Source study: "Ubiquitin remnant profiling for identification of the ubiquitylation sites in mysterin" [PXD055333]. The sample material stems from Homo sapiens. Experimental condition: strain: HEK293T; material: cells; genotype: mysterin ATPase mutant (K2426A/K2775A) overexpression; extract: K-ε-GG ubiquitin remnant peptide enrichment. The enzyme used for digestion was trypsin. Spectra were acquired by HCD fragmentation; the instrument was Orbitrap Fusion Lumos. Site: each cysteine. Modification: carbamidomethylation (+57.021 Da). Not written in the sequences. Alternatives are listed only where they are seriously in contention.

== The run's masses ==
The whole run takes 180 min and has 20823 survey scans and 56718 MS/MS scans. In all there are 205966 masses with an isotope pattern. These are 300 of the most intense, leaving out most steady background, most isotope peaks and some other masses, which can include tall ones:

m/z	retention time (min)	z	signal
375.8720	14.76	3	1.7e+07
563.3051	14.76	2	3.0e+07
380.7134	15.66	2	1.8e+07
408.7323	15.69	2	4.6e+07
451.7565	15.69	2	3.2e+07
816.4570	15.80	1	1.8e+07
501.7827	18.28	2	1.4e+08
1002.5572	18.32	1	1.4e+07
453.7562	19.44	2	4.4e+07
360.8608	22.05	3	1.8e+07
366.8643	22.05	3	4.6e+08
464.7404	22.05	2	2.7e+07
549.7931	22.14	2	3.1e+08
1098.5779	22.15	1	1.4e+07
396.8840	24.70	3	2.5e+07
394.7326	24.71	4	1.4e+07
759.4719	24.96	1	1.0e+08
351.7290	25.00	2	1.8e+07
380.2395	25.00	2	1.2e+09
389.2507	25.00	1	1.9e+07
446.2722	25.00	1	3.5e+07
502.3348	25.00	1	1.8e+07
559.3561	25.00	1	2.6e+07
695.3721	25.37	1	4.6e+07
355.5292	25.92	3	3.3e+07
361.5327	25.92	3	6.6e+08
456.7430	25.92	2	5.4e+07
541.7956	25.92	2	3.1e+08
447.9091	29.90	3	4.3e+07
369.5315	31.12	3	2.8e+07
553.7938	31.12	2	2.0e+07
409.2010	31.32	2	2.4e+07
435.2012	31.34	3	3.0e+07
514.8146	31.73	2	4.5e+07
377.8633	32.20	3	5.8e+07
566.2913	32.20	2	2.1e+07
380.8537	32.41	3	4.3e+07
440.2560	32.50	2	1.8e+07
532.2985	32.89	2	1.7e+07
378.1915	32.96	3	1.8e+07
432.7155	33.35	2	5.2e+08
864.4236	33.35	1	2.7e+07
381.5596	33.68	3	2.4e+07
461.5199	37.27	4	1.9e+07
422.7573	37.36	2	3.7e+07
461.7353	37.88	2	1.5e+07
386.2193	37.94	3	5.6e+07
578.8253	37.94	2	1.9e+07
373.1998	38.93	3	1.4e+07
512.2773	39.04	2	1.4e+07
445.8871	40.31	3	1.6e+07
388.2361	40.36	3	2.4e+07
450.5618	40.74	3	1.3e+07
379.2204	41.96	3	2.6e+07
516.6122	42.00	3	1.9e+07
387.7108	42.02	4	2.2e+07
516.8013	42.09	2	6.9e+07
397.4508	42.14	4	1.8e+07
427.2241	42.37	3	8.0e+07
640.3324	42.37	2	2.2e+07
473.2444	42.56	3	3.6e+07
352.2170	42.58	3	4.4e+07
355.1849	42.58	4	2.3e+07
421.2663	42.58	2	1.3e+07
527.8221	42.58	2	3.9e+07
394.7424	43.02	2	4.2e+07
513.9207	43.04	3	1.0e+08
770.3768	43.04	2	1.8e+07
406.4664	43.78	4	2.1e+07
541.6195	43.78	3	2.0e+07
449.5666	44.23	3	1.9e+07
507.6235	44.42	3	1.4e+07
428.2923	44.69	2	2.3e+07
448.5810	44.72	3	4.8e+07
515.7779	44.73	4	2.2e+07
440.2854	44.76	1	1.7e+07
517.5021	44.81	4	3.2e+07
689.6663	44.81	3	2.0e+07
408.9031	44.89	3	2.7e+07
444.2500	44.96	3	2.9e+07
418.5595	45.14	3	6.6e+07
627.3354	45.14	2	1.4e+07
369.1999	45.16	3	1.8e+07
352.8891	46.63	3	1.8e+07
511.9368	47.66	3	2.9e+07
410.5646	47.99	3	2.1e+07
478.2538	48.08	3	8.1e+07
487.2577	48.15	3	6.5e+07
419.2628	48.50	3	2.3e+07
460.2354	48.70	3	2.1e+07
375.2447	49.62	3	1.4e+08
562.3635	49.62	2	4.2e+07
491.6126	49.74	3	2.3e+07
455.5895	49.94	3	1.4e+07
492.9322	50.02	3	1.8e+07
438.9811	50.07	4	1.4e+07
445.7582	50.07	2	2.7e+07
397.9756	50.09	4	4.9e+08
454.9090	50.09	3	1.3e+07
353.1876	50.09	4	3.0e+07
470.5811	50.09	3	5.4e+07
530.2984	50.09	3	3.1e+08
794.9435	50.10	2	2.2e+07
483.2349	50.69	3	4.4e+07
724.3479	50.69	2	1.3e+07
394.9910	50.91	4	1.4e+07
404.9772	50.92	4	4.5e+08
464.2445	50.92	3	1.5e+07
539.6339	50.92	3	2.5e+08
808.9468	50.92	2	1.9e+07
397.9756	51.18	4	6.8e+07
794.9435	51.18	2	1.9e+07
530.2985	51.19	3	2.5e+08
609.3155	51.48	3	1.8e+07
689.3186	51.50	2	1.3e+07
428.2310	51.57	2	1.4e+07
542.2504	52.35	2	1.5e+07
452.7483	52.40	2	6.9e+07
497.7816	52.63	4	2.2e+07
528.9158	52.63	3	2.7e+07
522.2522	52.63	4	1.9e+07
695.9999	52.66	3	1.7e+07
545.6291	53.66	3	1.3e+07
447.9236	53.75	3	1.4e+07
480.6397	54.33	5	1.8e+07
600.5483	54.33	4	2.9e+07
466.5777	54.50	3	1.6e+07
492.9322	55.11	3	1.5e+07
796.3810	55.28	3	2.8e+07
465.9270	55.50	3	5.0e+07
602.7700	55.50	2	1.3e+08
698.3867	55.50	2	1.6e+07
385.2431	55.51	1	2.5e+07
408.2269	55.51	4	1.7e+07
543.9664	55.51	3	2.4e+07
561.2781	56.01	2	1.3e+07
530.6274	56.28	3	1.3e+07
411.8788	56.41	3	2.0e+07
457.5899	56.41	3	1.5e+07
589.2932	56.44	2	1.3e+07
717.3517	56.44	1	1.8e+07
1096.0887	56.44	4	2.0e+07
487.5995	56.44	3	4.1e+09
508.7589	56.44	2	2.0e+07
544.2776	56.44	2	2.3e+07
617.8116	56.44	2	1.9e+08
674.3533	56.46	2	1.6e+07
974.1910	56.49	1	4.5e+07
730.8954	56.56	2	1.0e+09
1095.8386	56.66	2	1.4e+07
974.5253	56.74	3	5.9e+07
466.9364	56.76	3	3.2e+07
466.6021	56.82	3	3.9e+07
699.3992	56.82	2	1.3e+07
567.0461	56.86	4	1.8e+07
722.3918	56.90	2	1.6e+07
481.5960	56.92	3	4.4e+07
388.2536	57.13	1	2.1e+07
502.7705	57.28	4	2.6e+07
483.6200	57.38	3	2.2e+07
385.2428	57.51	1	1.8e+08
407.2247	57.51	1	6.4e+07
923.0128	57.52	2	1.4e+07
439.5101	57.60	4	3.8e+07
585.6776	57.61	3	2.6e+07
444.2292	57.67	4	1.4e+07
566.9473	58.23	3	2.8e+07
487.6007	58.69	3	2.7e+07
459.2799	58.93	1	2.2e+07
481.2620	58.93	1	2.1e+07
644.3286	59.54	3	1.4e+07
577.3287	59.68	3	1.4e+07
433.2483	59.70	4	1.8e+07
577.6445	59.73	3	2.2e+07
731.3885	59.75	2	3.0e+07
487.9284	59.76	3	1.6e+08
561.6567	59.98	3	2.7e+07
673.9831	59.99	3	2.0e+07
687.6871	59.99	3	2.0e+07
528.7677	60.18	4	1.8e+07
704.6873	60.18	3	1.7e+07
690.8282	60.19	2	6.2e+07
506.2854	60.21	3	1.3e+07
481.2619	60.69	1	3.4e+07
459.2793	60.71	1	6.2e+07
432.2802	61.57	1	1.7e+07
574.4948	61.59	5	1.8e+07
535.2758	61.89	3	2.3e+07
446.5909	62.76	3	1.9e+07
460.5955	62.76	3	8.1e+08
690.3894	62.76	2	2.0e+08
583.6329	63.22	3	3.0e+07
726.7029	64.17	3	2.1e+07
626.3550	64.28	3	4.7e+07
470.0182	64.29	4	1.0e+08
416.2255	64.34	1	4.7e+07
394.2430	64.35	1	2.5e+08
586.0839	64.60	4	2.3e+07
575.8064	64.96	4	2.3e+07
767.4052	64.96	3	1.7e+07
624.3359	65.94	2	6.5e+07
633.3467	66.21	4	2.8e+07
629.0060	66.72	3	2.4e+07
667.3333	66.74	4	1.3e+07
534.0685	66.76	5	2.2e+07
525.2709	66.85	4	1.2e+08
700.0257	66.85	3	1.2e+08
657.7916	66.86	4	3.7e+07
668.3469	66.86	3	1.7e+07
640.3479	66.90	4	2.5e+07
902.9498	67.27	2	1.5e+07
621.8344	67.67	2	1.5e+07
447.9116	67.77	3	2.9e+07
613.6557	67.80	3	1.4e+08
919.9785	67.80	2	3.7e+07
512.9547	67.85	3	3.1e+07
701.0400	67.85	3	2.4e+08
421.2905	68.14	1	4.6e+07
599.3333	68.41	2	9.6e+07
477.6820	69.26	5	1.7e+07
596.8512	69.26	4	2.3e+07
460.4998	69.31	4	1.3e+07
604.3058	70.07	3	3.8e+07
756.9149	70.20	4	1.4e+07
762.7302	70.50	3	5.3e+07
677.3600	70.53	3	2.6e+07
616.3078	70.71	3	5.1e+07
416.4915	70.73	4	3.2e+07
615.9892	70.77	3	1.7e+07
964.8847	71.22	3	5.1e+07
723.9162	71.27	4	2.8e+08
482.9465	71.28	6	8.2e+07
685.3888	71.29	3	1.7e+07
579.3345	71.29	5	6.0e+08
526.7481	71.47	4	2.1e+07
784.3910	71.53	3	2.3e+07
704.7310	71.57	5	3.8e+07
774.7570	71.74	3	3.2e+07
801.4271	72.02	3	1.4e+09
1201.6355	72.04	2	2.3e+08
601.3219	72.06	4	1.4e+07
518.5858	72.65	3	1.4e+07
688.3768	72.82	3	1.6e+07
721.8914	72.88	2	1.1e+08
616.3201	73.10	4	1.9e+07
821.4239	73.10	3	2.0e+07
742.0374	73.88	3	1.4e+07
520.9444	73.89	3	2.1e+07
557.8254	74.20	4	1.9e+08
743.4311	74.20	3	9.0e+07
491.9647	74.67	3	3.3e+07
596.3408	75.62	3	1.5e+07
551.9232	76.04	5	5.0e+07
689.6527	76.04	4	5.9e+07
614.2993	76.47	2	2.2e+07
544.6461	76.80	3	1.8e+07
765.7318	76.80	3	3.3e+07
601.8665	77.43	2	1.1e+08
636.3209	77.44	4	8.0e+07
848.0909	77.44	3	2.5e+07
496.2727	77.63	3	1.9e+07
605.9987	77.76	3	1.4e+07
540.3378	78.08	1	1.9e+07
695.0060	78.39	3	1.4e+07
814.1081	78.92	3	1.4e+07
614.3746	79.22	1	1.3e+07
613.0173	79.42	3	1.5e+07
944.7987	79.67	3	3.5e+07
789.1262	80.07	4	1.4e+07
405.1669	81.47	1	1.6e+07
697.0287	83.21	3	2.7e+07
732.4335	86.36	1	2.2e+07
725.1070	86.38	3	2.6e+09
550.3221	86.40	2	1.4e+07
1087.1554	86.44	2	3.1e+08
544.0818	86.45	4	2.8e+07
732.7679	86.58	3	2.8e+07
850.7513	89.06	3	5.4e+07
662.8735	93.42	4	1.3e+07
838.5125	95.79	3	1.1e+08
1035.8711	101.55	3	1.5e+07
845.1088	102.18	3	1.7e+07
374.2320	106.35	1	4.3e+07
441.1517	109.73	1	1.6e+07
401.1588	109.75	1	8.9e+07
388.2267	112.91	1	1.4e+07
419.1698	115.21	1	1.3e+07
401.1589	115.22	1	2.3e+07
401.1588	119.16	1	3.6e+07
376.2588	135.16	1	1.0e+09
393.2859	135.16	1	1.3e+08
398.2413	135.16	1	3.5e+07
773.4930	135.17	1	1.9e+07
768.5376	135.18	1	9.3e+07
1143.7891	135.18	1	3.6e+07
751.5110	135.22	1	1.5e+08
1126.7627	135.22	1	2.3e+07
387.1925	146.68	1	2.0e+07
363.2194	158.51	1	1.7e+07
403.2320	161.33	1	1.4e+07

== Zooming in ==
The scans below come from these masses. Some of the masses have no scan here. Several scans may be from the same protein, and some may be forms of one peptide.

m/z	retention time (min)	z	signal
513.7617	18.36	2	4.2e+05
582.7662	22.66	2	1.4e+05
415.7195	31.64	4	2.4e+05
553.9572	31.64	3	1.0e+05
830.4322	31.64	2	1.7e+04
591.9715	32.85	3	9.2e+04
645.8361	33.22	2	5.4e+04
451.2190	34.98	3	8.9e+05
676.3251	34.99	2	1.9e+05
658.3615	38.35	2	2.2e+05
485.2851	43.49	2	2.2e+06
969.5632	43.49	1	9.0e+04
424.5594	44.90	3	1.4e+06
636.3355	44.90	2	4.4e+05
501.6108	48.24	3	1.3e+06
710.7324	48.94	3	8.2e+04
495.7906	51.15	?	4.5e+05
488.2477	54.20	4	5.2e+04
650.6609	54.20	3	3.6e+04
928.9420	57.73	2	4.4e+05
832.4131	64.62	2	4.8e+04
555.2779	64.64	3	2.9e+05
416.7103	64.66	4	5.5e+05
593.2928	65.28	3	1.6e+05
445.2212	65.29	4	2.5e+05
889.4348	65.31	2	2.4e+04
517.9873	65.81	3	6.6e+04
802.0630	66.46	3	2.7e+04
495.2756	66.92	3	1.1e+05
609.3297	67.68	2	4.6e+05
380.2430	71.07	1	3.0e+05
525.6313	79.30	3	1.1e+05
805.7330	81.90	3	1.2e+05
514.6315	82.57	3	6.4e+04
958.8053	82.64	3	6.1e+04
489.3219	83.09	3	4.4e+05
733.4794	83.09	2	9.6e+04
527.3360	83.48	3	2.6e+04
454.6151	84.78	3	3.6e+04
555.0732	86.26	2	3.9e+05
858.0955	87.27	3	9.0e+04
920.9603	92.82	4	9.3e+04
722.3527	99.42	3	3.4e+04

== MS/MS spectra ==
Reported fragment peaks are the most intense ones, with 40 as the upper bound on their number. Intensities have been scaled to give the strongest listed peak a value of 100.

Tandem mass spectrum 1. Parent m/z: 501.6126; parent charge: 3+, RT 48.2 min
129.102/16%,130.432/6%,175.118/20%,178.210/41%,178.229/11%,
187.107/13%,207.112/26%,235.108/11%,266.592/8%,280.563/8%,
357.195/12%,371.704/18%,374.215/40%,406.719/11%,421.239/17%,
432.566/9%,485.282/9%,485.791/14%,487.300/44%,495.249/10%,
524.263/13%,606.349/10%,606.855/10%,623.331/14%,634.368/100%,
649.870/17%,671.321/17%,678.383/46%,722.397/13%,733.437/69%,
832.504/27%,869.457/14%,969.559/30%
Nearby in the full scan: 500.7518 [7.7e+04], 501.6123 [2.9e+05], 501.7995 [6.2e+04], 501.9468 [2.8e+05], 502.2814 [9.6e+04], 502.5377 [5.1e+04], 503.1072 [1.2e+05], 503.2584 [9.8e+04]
First choice: FSGK(gg)HVVFIAQR
Est. probability: 99%
From: Small ribosomal subunit protein eS7 (RPS7, P62081)
Marked peaks: y1 at 175.118; y3 at 374.215; y4 at 487.300; y5 at 634.368; y6 at 733.437; y7 at 832.504; y8 at 969.559; y8++ at 485.282; y9++ at 606.349; y11++ at 678.383; b2 at 235.108; b5 at 671.321; b7 at 869.457; a2 at 207.112; y9++ isotope at 606.855

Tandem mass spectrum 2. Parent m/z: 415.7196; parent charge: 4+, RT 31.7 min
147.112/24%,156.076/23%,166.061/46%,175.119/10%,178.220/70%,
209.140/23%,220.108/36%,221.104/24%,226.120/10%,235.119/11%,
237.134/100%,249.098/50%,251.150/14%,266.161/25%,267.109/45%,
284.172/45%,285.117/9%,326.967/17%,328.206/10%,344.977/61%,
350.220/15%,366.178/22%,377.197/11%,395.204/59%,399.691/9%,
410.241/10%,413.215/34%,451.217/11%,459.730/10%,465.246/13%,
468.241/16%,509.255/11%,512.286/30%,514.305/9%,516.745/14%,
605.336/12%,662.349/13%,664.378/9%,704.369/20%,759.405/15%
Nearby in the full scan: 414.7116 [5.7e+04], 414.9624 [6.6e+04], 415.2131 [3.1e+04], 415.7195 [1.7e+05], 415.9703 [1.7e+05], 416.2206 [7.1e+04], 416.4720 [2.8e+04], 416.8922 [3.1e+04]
First choice: VHLDKAQQNNVEHK
Est. probability: 99%
From: Small ribosomal subunit protein eS7 (RPS7, P62081)
Marked peaks: y1 at 147.112; y2 at 284.172; y3 at 413.215; y4 at 512.286; b2 at 237.134; b3 at 350.220; b4 at 465.246; b6 at 664.378; y2-H2O at 266.161; y3-H2O at 395.204; b9-NH3++ at 509.255; a2 at 209.140; internal-HLD at 366.178

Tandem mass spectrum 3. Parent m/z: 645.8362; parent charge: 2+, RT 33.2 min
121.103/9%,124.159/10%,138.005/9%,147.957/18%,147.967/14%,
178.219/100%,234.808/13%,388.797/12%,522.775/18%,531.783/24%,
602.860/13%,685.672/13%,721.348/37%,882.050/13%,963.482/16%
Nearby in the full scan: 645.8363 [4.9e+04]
First choice: EVVK(gg)TDSAATR
Est. probability: 90%
From: Zinc finger protein ZPR1 (ZPR1, O75312)
Marked peaks: y7 at 721.348; y8 at 963.482; y9++ at 531.783; y9-H2O++ at 522.775

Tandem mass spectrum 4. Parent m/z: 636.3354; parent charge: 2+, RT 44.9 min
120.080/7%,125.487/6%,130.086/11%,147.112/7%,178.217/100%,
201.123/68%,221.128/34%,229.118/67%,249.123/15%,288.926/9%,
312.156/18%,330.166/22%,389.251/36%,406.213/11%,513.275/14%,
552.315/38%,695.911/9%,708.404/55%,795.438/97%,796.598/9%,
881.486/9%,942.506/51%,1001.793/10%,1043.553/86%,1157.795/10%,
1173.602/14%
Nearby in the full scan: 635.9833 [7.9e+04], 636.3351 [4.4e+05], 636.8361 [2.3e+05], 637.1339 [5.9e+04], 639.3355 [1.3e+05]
First choice: VETFSGVYK(gg)K
Est. probability: 95%
From: Small ribosomal subunit protein eS7 (RPS7, P62081)
Marked peaks: y1 at 147.112; y2 at 389.251; y3 at 552.315; y5 at 708.404; y6 at 795.438; y7 at 942.506; y8 at 1043.553; b2 at 229.118; b3 at 330.166; y1-NH3 at 130.086; y8-H2O++ at 513.275; b3-H2O at 312.156; a2 at 201.123; internal-TF-CO at 221.128; internal-TF at 249.123; immonium F at 120.080

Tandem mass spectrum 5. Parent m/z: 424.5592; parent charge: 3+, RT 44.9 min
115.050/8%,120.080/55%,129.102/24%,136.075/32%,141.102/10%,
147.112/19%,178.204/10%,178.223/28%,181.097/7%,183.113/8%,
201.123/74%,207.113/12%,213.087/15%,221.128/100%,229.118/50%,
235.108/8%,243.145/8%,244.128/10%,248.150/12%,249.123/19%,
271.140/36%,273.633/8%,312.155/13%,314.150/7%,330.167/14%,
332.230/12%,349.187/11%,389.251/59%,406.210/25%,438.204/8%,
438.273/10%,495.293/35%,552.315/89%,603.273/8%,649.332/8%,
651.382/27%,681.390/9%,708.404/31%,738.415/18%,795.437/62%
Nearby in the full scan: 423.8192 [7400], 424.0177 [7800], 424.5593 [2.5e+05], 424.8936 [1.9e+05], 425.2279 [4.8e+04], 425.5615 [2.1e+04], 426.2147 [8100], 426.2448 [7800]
The same neutral mass as scan 4, in a different charge state and at about the same time. Recurring here: that scan's b2, b3, y1, y2, y3, y5 and y6.
First choice: VETFSGVYK(gg)K
Est. probability: 99%
From: Small ribosomal subunit protein eS7 (RPS7, P62081)
Marked peaks: y1 at 147.112; y2 at 389.251; y3 at 552.315; y4 at 651.382; y5 at 708.404; y6 at 795.437; b2 at 229.118; b3 at 330.167; y1-H2O at 129.102; b3-H2O at 312.155; b6-H2O at 603.273; a2 at 201.123; internal-FS-CO at 207.113; internal-TF-CO at 221.128; internal-FS at 235.108; internal-SGV at 244.128; internal-TF at 249.123; internal-YK(gg) at 406.210; immonium F at 120.080; immonium Y at 136.075

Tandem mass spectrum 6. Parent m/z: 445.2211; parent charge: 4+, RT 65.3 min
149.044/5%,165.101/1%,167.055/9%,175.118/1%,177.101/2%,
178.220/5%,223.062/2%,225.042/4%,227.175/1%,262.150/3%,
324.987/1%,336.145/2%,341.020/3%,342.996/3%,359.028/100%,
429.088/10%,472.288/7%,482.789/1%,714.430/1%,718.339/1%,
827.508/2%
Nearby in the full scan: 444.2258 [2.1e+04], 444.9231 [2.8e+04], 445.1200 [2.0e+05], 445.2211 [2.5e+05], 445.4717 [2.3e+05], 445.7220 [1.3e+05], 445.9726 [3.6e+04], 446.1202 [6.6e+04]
First choice: GGFCNFMHLK(gg)PISR
Est. probability: 90%
From: Splicing factor U2AF 35 kDa subunit (U2AF1, Q01081)
Marked peaks: y1 at 175.118; y2 at 262.150; y4 at 472.288; y5 at 714.430; y6 at 827.508; y7++ at 482.789

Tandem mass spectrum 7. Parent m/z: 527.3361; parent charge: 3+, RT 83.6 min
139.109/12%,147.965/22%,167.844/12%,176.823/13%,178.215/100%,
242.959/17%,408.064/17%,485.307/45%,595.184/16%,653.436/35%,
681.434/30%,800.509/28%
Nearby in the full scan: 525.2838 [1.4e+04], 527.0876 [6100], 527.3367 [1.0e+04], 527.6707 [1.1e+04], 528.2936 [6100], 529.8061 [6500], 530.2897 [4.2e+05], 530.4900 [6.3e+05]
First choice: K(gg)AIIIFVPVPQLK
Est. probability: 90%
From: Small ribosomal subunit protein eS7 (RPS7, P62081)
Marked peaks: y4 at 485.307; y6 at 681.434; b5 at 653.436; b6 at 800.509

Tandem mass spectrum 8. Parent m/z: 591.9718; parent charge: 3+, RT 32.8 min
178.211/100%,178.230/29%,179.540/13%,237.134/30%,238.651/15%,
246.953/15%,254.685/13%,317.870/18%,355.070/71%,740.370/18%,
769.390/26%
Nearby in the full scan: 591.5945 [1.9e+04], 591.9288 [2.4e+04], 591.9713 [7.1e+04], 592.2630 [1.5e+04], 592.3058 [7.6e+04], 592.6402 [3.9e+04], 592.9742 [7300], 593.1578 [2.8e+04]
First choice: VHLDK(gg)AQQNNVEHK
Est. probability: 55%
Close rivals: VHLDKAQQNNVEHK(gg) [5%]
The peaks do not settle the modification site.
From: Small ribosomal subunit protein eS7 (RPS7, P62081), if the peptide is right
Marked peaks for the first candidate: y6 at 740.370; y12++ at 769.390; b2 at 237.134

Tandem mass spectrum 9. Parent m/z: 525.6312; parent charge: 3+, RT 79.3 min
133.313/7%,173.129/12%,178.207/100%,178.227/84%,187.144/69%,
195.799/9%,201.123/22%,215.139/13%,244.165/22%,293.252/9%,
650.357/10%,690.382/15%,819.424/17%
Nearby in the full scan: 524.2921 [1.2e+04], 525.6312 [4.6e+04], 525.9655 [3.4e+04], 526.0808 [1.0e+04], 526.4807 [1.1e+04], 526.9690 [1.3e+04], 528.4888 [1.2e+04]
First choice: TLSLVK(gg)ELDAFPK
Est. probability: 90%
From: Endoplasmic reticulum-Golgi intermediate compartment protein 2 (ERGIC2, Q96RQ1)
Marked peaks: y2 at 244.165; y6 at 690.382; y7 at 819.424; b2 at 215.139; a2 at 187.144

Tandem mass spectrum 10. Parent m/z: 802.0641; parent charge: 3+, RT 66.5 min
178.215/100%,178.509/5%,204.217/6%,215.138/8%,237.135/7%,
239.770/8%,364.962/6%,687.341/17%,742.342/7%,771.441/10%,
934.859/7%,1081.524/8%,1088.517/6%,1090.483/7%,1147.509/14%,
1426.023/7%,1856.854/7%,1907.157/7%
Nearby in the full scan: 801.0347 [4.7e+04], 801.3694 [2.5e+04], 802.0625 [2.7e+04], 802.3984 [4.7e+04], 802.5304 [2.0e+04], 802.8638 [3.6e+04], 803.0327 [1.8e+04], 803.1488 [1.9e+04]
First choice: ELVTK(gg)NPFTLGDSSNPGQTER
Est. probability: 60%
From: Zinc finger protein ZPR1 (ZPR1, O75312), if the peptide is right
Marked peaks: y6 at 687.341; y10 at 1090.483; y11 at 1147.509; y19++ at 1081.524; a2 at 215.138

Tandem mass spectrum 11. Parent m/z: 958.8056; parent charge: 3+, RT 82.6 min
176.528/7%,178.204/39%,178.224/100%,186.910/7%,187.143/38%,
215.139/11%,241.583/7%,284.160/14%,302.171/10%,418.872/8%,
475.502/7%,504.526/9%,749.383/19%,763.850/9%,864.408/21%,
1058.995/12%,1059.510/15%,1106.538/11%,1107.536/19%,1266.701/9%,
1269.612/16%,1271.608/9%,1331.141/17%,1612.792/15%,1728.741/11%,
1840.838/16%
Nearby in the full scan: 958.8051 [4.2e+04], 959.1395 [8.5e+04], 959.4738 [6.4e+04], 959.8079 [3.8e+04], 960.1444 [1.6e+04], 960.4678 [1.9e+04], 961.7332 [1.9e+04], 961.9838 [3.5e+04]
First choice: TLSLDEVYLIDSGAQYK(gg)DGTTDVTR
Est. probability: 90%
From: Xaa-Pro aminopeptidase 1 (XPNPEP1, Q9NQW7)
Marked peaks: y7 at 749.383; y8 at 864.408; y9 at 1106.538; y10 at 1269.612; y16 at 1840.838; y18++ at 1058.995; b2 at 215.139; b3 at 302.171; b3-H2O at 284.160; a2 at 187.143

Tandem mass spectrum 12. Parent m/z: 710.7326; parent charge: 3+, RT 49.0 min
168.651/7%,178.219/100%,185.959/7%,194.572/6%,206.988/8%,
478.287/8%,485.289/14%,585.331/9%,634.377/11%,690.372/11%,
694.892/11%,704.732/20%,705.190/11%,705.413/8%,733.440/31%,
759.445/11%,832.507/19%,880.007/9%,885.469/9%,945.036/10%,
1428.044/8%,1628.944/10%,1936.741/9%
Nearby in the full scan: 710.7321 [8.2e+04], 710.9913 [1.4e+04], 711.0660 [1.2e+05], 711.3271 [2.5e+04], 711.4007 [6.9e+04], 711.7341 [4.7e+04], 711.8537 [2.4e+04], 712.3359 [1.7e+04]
First choice: ELEK(gg)KFSGKHVVFIAQR
Est. probability: 40%
Close rivals: ELEKK(gg)FSGKHVVFIAQR [40%]; ELEKKFSGK(gg)HVVFIAQR [10%]
The peaks do not settle the modification site.
From: Small ribosomal subunit protein eS7 (RPS7, P62081)
Marked peaks for the first candidate: y5 at 634.377; y6 at 733.440; y7 at 832.507; y8++ at 485.289; y12++ at 694.892; y14++ at 880.007; b11-H2O++ at 690.372; prec-H2O+++ at 704.732

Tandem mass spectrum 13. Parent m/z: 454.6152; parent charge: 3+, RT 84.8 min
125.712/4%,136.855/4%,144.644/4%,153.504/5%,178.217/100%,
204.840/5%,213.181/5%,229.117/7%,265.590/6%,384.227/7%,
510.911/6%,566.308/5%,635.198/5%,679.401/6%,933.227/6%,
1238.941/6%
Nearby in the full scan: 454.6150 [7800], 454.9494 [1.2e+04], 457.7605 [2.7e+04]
First choice: LLLTK(gg)IPFFR
Est. probability: 60%
From: Zinc finger protein ZPR1 (ZPR1, O75312), if the peptide is right
Marked peaks: y4 at 566.308; y5 at 679.401

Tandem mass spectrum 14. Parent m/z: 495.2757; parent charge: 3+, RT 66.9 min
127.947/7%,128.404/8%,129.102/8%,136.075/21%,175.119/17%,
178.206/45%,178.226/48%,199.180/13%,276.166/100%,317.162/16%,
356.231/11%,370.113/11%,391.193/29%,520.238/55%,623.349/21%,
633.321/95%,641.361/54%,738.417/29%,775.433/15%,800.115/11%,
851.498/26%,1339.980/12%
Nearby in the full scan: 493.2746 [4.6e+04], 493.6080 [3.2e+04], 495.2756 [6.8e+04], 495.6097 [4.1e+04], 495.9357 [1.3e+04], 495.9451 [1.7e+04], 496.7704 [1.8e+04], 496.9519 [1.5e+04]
First choice: IK(gg)IGDPLLEDTR
Est. probability: 99%
From: 4-trimethylaminobutyraldehyde dehydrogenase (ALDH9A1, P49189)
Marked peaks: y1 at 175.119; y2 at 276.166; y3 at 391.193; y4 at 520.238; y5 at 633.321; y5++ at 317.162; b2 at 356.231; b5 at 641.361; b6 at 738.417; b7 at 851.498; b5-H2O at 623.349

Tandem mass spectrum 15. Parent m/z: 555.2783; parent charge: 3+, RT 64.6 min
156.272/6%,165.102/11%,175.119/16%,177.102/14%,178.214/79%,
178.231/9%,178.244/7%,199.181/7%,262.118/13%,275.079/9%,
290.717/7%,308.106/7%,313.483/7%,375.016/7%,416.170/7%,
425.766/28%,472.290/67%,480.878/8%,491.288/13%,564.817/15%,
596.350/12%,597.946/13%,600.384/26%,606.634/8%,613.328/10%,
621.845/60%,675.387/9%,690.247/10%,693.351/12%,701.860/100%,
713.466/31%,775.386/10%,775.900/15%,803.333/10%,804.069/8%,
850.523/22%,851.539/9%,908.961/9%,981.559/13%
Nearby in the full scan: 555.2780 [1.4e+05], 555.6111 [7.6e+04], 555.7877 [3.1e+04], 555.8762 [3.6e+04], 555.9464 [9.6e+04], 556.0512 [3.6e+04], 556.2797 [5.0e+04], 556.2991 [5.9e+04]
Relative to scan 6, the neutral mass is about 114.04 Da lighter. Recurring here: that scan's y1 and y4. Shifted by that mass, divided by the ion's charge: scan 6's y5 to 600.384, y6 to 713.466, y7++ to 425.766.
First choice: GGFCNFMHLKPISR
Est. probability: 99%
From: Splicing factor U2AF 35 kDa subunit (U2AF1, Q01081)
Marked peaks: y1 at 175.119; y4 at 472.290; y5 at 600.384; y6 at 713.466; y7 at 850.523; y7++ at 425.766; y8 at 981.559; y8++ at 491.288; y9++ at 564.817; y10++ at 621.845; y11++ at 701.860; y12++ at 775.386; b3 at 262.118; y10-NH3++ at 613.328; y11-NH3++ at 693.351; internal-CN at 275.079; internal-FC at 308.106

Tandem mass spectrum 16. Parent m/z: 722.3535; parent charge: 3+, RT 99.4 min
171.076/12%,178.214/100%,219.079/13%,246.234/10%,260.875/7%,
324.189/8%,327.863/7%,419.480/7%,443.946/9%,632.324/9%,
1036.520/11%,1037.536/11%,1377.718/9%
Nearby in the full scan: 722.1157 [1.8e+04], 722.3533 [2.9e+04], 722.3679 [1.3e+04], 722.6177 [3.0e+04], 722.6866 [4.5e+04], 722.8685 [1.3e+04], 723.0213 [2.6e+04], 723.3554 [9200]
First choice: DMIDLEANFEK(gg)IENELK
Est. probability: 55%
From: V-type proton ATPase 116 kDa subunit a 1 (ATP6V0A1, Q93050), if the peptide is right
Marked peaks: y5 at 632.324; y10 at 1377.718; a2 at 219.079

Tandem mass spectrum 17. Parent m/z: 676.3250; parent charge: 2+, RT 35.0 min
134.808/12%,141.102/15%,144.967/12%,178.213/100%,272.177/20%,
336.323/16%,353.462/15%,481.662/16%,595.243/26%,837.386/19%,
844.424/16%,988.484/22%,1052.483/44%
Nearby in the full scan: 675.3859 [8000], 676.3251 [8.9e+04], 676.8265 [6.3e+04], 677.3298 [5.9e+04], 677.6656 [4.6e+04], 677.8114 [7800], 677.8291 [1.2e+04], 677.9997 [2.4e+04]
First choice: IWSQK(gg)SGM(ox)ER
Est. probability: 90%
From: 4-trimethylaminobutyraldehyde dehydrogenase (ALDH9A1, P49189)
Marked peaks: y5 at 595.243; y6 at 837.386; y8 at 1052.483; b6 at 844.424; y8-CH4SO at 988.484; a2 at 272.177

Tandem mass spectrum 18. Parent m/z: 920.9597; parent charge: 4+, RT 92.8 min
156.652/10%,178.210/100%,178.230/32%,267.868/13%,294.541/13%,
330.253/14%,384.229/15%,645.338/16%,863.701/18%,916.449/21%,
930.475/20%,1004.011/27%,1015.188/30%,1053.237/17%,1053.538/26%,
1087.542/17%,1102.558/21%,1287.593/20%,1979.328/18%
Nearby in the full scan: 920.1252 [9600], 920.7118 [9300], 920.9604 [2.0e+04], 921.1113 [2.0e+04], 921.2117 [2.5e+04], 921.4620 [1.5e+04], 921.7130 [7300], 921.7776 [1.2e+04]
First choice: none found

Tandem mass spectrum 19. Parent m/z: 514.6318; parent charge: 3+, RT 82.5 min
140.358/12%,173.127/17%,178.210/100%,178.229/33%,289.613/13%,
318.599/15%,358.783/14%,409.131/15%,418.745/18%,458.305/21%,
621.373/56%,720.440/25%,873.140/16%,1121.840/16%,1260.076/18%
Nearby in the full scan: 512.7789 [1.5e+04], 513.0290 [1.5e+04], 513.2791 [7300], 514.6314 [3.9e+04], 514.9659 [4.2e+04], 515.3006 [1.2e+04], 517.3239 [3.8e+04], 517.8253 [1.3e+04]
First choice: (ac)-SSIK(gg)HLVYAVIR
Est. probability: 90%
From: Small glutamine-rich tetratricopeptide repeat-containing protein beta (SGTB, Q96EQ0)
Marked peaks: y4 at 458.305; y5 at 621.373; y6 at 720.440

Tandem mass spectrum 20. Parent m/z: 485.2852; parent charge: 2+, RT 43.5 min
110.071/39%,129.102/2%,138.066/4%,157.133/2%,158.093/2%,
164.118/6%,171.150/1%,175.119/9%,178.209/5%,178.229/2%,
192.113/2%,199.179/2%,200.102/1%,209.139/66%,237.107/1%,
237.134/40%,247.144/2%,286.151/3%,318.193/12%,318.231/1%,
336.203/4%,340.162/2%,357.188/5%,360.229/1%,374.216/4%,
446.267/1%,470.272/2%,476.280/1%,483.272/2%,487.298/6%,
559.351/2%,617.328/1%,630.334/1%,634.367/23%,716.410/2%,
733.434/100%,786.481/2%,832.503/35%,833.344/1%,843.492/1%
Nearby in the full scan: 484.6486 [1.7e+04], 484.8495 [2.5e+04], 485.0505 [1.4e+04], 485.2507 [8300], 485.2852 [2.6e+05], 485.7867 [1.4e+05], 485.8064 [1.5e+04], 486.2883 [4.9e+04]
Compared with scan 1, this peptide measures about 533.26 Da lighter. The peaks in common include that scan's y1, y3, y4, y5, y6 and y7. Shifted by that mass: scan 1's b7 to 336.203 (b3 here).
First choice: HVVFIAQR
Est. probability: 99%
From: Small ribosomal subunit protein eS7 (RPS7, P62081)
Marked peaks: y1 at 175.119; y3 at 374.216; y4 at 487.298; y5 at 634.367; y6 at 733.434; y7 at 832.503; b2 at 237.134; b3 at 336.203; b4 at 483.272; y1-NH3 at 158.093; y2-NH3 at 286.151; y3-NH3 at 357.188; y4-NH3 at 470.272; y6-NH3 at 716.410; b3-H2O at 318.193; a2 at 209.139; prec-H2O++ at 476.280; internal-AQ at 200.102; internal-VF at 247.144; internal-VFI at 360.229; immonium H at 110.071

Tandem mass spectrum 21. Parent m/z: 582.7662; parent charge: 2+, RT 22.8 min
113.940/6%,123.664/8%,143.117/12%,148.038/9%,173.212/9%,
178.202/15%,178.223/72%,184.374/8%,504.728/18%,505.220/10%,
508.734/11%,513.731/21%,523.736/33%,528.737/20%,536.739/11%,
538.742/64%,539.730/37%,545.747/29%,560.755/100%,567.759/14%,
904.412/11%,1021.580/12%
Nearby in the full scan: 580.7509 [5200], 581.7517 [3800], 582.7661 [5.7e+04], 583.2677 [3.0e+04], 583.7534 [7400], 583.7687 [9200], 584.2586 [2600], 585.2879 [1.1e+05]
First choice: unassigned

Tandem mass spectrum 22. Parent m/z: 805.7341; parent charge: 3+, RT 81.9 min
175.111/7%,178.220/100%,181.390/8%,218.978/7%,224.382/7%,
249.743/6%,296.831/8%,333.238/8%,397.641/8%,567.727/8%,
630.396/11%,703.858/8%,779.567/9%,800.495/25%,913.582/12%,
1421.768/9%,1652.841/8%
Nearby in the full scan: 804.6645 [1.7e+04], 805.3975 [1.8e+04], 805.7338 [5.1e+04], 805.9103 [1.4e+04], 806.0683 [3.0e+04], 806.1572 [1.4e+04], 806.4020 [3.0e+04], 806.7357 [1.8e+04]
First choice: GSCGLEYNLDYTELGLQK(gg)LK
Est. probability: 55%
From: Store-operated calcium entry-associated regulatory factor (SARAF, Q96BY9), if the peptide is right
Marked peaks: y4 at 630.396; y6 at 800.495; y7 at 913.582; y11 at 1421.768

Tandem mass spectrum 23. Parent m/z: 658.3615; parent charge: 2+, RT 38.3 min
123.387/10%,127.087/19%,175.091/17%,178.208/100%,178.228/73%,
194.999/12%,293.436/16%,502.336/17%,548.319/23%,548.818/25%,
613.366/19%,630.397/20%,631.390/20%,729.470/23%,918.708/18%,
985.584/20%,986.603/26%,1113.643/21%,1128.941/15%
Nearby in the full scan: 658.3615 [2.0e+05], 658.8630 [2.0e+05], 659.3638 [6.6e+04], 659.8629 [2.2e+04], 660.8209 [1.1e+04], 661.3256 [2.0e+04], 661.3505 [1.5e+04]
First choice: AMQQQVQK(gg)LK
Est. probability: 75%
Close rivals: AMQQQVQKLK(gg) [20%]
The peaks do not settle the modification site.
From: Hsp70-binding protein 1 (HSPBP1, Q9NZL4)
Marked peaks for the first candidate: y3 at 502.336; y4 at 630.397; y5 at 729.470; y7 at 985.584; y8 at 1113.643; y4-NH3 at 613.366; a2 at 175.091

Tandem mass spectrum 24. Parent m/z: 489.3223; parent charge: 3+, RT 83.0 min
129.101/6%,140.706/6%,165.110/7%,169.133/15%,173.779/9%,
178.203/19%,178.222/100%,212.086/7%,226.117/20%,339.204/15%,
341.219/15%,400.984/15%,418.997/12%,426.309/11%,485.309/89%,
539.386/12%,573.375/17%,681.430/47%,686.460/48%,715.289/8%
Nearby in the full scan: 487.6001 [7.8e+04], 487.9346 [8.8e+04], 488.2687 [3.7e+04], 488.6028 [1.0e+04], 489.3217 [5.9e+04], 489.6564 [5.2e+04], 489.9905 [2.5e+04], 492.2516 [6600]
Against scan 7, the neutral mass is about 114.04 Da lighter. The peaks in common include scan 7's y4 and y6. Moved by the same mass: scan 7's b5 to 539.386, b6 to 686.460.
First choice: KAIIIFVPVPQLK
Est. probability: 90%
From: Small ribosomal subunit protein eS7 (RPS7, P62081)
Marked peaks: y4 at 485.309; y6 at 681.430; y6++ at 341.219; b4 at 426.309; b5 at 539.386; b6 at 686.460; y1-H2O at 129.101; internal-PQ at 226.117; internal-PQL at 339.204

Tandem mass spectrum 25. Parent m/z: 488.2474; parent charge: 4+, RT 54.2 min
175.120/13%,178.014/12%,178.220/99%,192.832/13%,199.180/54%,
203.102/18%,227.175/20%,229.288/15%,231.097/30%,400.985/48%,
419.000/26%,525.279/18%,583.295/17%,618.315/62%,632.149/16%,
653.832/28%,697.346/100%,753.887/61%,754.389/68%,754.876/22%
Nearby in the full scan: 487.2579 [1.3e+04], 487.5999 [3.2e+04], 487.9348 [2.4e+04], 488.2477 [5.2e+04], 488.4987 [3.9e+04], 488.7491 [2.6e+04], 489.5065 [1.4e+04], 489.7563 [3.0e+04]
First choice: GGVTEISAADK(gg)AEEFRR
Est. probability: 90%
From: Xaa-Pro aminopeptidase 1 (XPNPEP1, Q9NQW7)
Marked peaks: y1 at 175.120; y7++ at 525.279; y9++ at 618.315; y10++ at 653.832; y11++ at 697.346; y12++ at 753.887; y12++ isotope at 754.389

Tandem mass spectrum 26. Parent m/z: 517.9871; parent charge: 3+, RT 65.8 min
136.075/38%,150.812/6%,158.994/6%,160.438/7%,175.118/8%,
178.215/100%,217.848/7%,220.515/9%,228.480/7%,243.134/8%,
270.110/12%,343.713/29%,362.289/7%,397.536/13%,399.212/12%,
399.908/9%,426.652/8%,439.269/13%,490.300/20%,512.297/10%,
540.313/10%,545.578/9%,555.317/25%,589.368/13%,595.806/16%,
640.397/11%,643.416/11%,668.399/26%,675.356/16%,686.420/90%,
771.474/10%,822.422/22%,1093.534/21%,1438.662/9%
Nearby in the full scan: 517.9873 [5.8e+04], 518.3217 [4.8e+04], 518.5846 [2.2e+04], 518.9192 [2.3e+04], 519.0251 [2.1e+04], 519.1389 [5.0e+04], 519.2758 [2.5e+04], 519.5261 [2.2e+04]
First choice: IENVVLVVPVKTK(gg)
Est. probability: 50%
Close rivals: IENVVLVVPVK(gg)TK [45%]
The peaks do not settle the modification site.
From: Xaa-Pro aminopeptidase 1 (XPNPEP1, Q9NQW7)
Marked peaks for the first candidate: y3 at 490.300; y4 at 589.368; y5 at 686.420; y5++ at 343.713; b2 at 243.134; b5 at 555.317; b6 at 668.399

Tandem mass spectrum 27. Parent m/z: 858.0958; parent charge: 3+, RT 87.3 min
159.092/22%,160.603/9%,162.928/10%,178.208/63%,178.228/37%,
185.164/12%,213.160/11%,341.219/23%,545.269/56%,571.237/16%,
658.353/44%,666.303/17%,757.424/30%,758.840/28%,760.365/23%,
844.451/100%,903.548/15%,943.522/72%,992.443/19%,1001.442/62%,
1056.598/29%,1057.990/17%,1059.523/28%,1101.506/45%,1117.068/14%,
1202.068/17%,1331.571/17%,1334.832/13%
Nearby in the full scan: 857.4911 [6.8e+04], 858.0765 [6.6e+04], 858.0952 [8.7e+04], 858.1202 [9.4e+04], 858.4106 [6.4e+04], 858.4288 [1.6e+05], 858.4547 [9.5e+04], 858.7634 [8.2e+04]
First choice: MGLK(gg)DTPTQEDWLVSVLPEGSR
Est. probability: 90%
From: Xaa-Pro aminopeptidase 1 (XPNPEP1, Q9NQW7)
Marked peaks: y5 at 545.269; y6 at 658.353; y7 at 757.424; y8 at 844.451; y9 at 943.522; y10 at 1056.598; b6 at 760.365; b12++ at 758.840; internal-LV-CO at 185.164; internal-LV at 213.160; internal-PTQED at 571.237; immonium W at 159.092

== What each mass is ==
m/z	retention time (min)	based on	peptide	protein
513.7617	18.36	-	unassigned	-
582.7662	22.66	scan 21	unassigned	-
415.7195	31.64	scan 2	VHLDKAQQNNVEHK	RPS7
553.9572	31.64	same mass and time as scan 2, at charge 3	VHLDKAQQNNVEHK	RPS7
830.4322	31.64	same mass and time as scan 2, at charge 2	VHLDKAQQNNVEHK	RPS7
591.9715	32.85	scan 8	VHLDK(gg)AQQNNVEHK (uncertain)	RPS7, if the peptide is right
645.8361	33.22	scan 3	EVVK(gg)TDSAATR	ZPR1
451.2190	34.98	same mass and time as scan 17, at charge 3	IWSQK(gg)SGM(ox)ER	ALDH9A1
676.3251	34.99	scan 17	IWSQK(gg)SGM(ox)ER	ALDH9A1
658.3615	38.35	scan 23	AMQQQVQK(gg)LK (site uncertain)	HSPBP1
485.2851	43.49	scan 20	HVVFIAQR	RPS7
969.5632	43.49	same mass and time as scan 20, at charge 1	HVVFIAQR	RPS7
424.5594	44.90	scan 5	VETFSGVYK(gg)K	RPS7
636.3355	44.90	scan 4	VETFSGVYK(gg)K	RPS7
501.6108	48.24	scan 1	FSGK(gg)HVVFIAQR	RPS7
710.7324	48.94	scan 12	ELEK(gg)KFSGKHVVFIAQR (site uncertain)	RPS7
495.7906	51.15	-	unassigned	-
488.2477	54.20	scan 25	GGVTEISAADK(gg)AEEFRR	XPNPEP1
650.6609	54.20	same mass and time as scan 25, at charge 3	GGVTEISAADK(gg)AEEFRR	XPNPEP1
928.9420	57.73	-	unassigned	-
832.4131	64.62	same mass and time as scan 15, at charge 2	GGFCNFMHLKPISR	U2AF1
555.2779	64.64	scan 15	GGFCNFMHLKPISR	U2AF1
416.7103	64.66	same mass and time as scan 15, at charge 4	GGFCNFMHLKPISR	U2AF1
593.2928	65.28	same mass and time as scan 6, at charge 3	GGFCNFMHLK(gg)PISR	U2AF1
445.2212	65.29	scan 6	GGFCNFMHLK(gg)PISR	U2AF1
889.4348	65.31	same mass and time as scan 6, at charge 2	GGFCNFMHLK(gg)PISR	U2AF1
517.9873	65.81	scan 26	IENVVLVVPVKTK(gg) (site uncertain)	XPNPEP1
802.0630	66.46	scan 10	ELVTK(gg)NPFTLGDSSNPGQTER (uncertain)	ZPR1, if the peptide is right
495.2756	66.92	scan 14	IK(gg)IGDPLLEDTR	ALDH9A1
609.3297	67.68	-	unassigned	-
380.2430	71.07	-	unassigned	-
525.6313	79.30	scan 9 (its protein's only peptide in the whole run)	TLSLVK(gg)ELDAFPK	ERGIC2 (rests on one peptide)
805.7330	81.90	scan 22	GSCGLEYNLDYTELGLQK(gg)LK (uncertain)	SARAF, if the peptide is right
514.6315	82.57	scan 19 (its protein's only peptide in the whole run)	(ac)-SSIK(gg)HLVYAVIR	SGTB (rests on one peptide)
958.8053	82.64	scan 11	TLSLDEVYLIDSGAQYK(gg)DGTTDVTR	XPNPEP1
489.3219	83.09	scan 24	KAIIIFVPVPQLK	RPS7
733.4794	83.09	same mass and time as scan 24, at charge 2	KAIIIFVPVPQLK	RPS7
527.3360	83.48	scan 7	K(gg)AIIIFVPVPQLK	RPS7
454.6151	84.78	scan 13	LLLTK(gg)IPFFR (uncertain)	ZPR1, if the peptide is right
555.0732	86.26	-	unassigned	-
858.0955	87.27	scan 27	MGLK(gg)DTPTQEDWLVSVLPEGSR	XPNPEP1
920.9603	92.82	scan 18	unassigned	-
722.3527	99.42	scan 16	DMIDLEANFEK(gg)IENELK (uncertain)	ATP6V0A1, if the peptide is right

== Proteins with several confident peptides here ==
- Scans 1, 2, 4, 5, 7, 12, 20 and 24: 6 peptides of Small ribosomal subunit protein eS7 (RPS7, P62081). These scans cover residues 58-70, 82-98 and 156-179 of its 194 residues. Scan 8 may belong here too.
- Scans 11, 25, 26 and 27: 4 peptides of Xaa-Pro aminopeptidase 1 (XPNPEP1, Q9NQW7). These scans cover residues 95-116, 355-371, 405-429 and 536-548 of its 623 residues.
- Scans 14 and 17: 2 peptides of 4-trimethylaminobutyraldehyde dehydrogenase (ALDH9A1, P49189). These scans cover residues 64-73 and 315-326 of its 494 residues.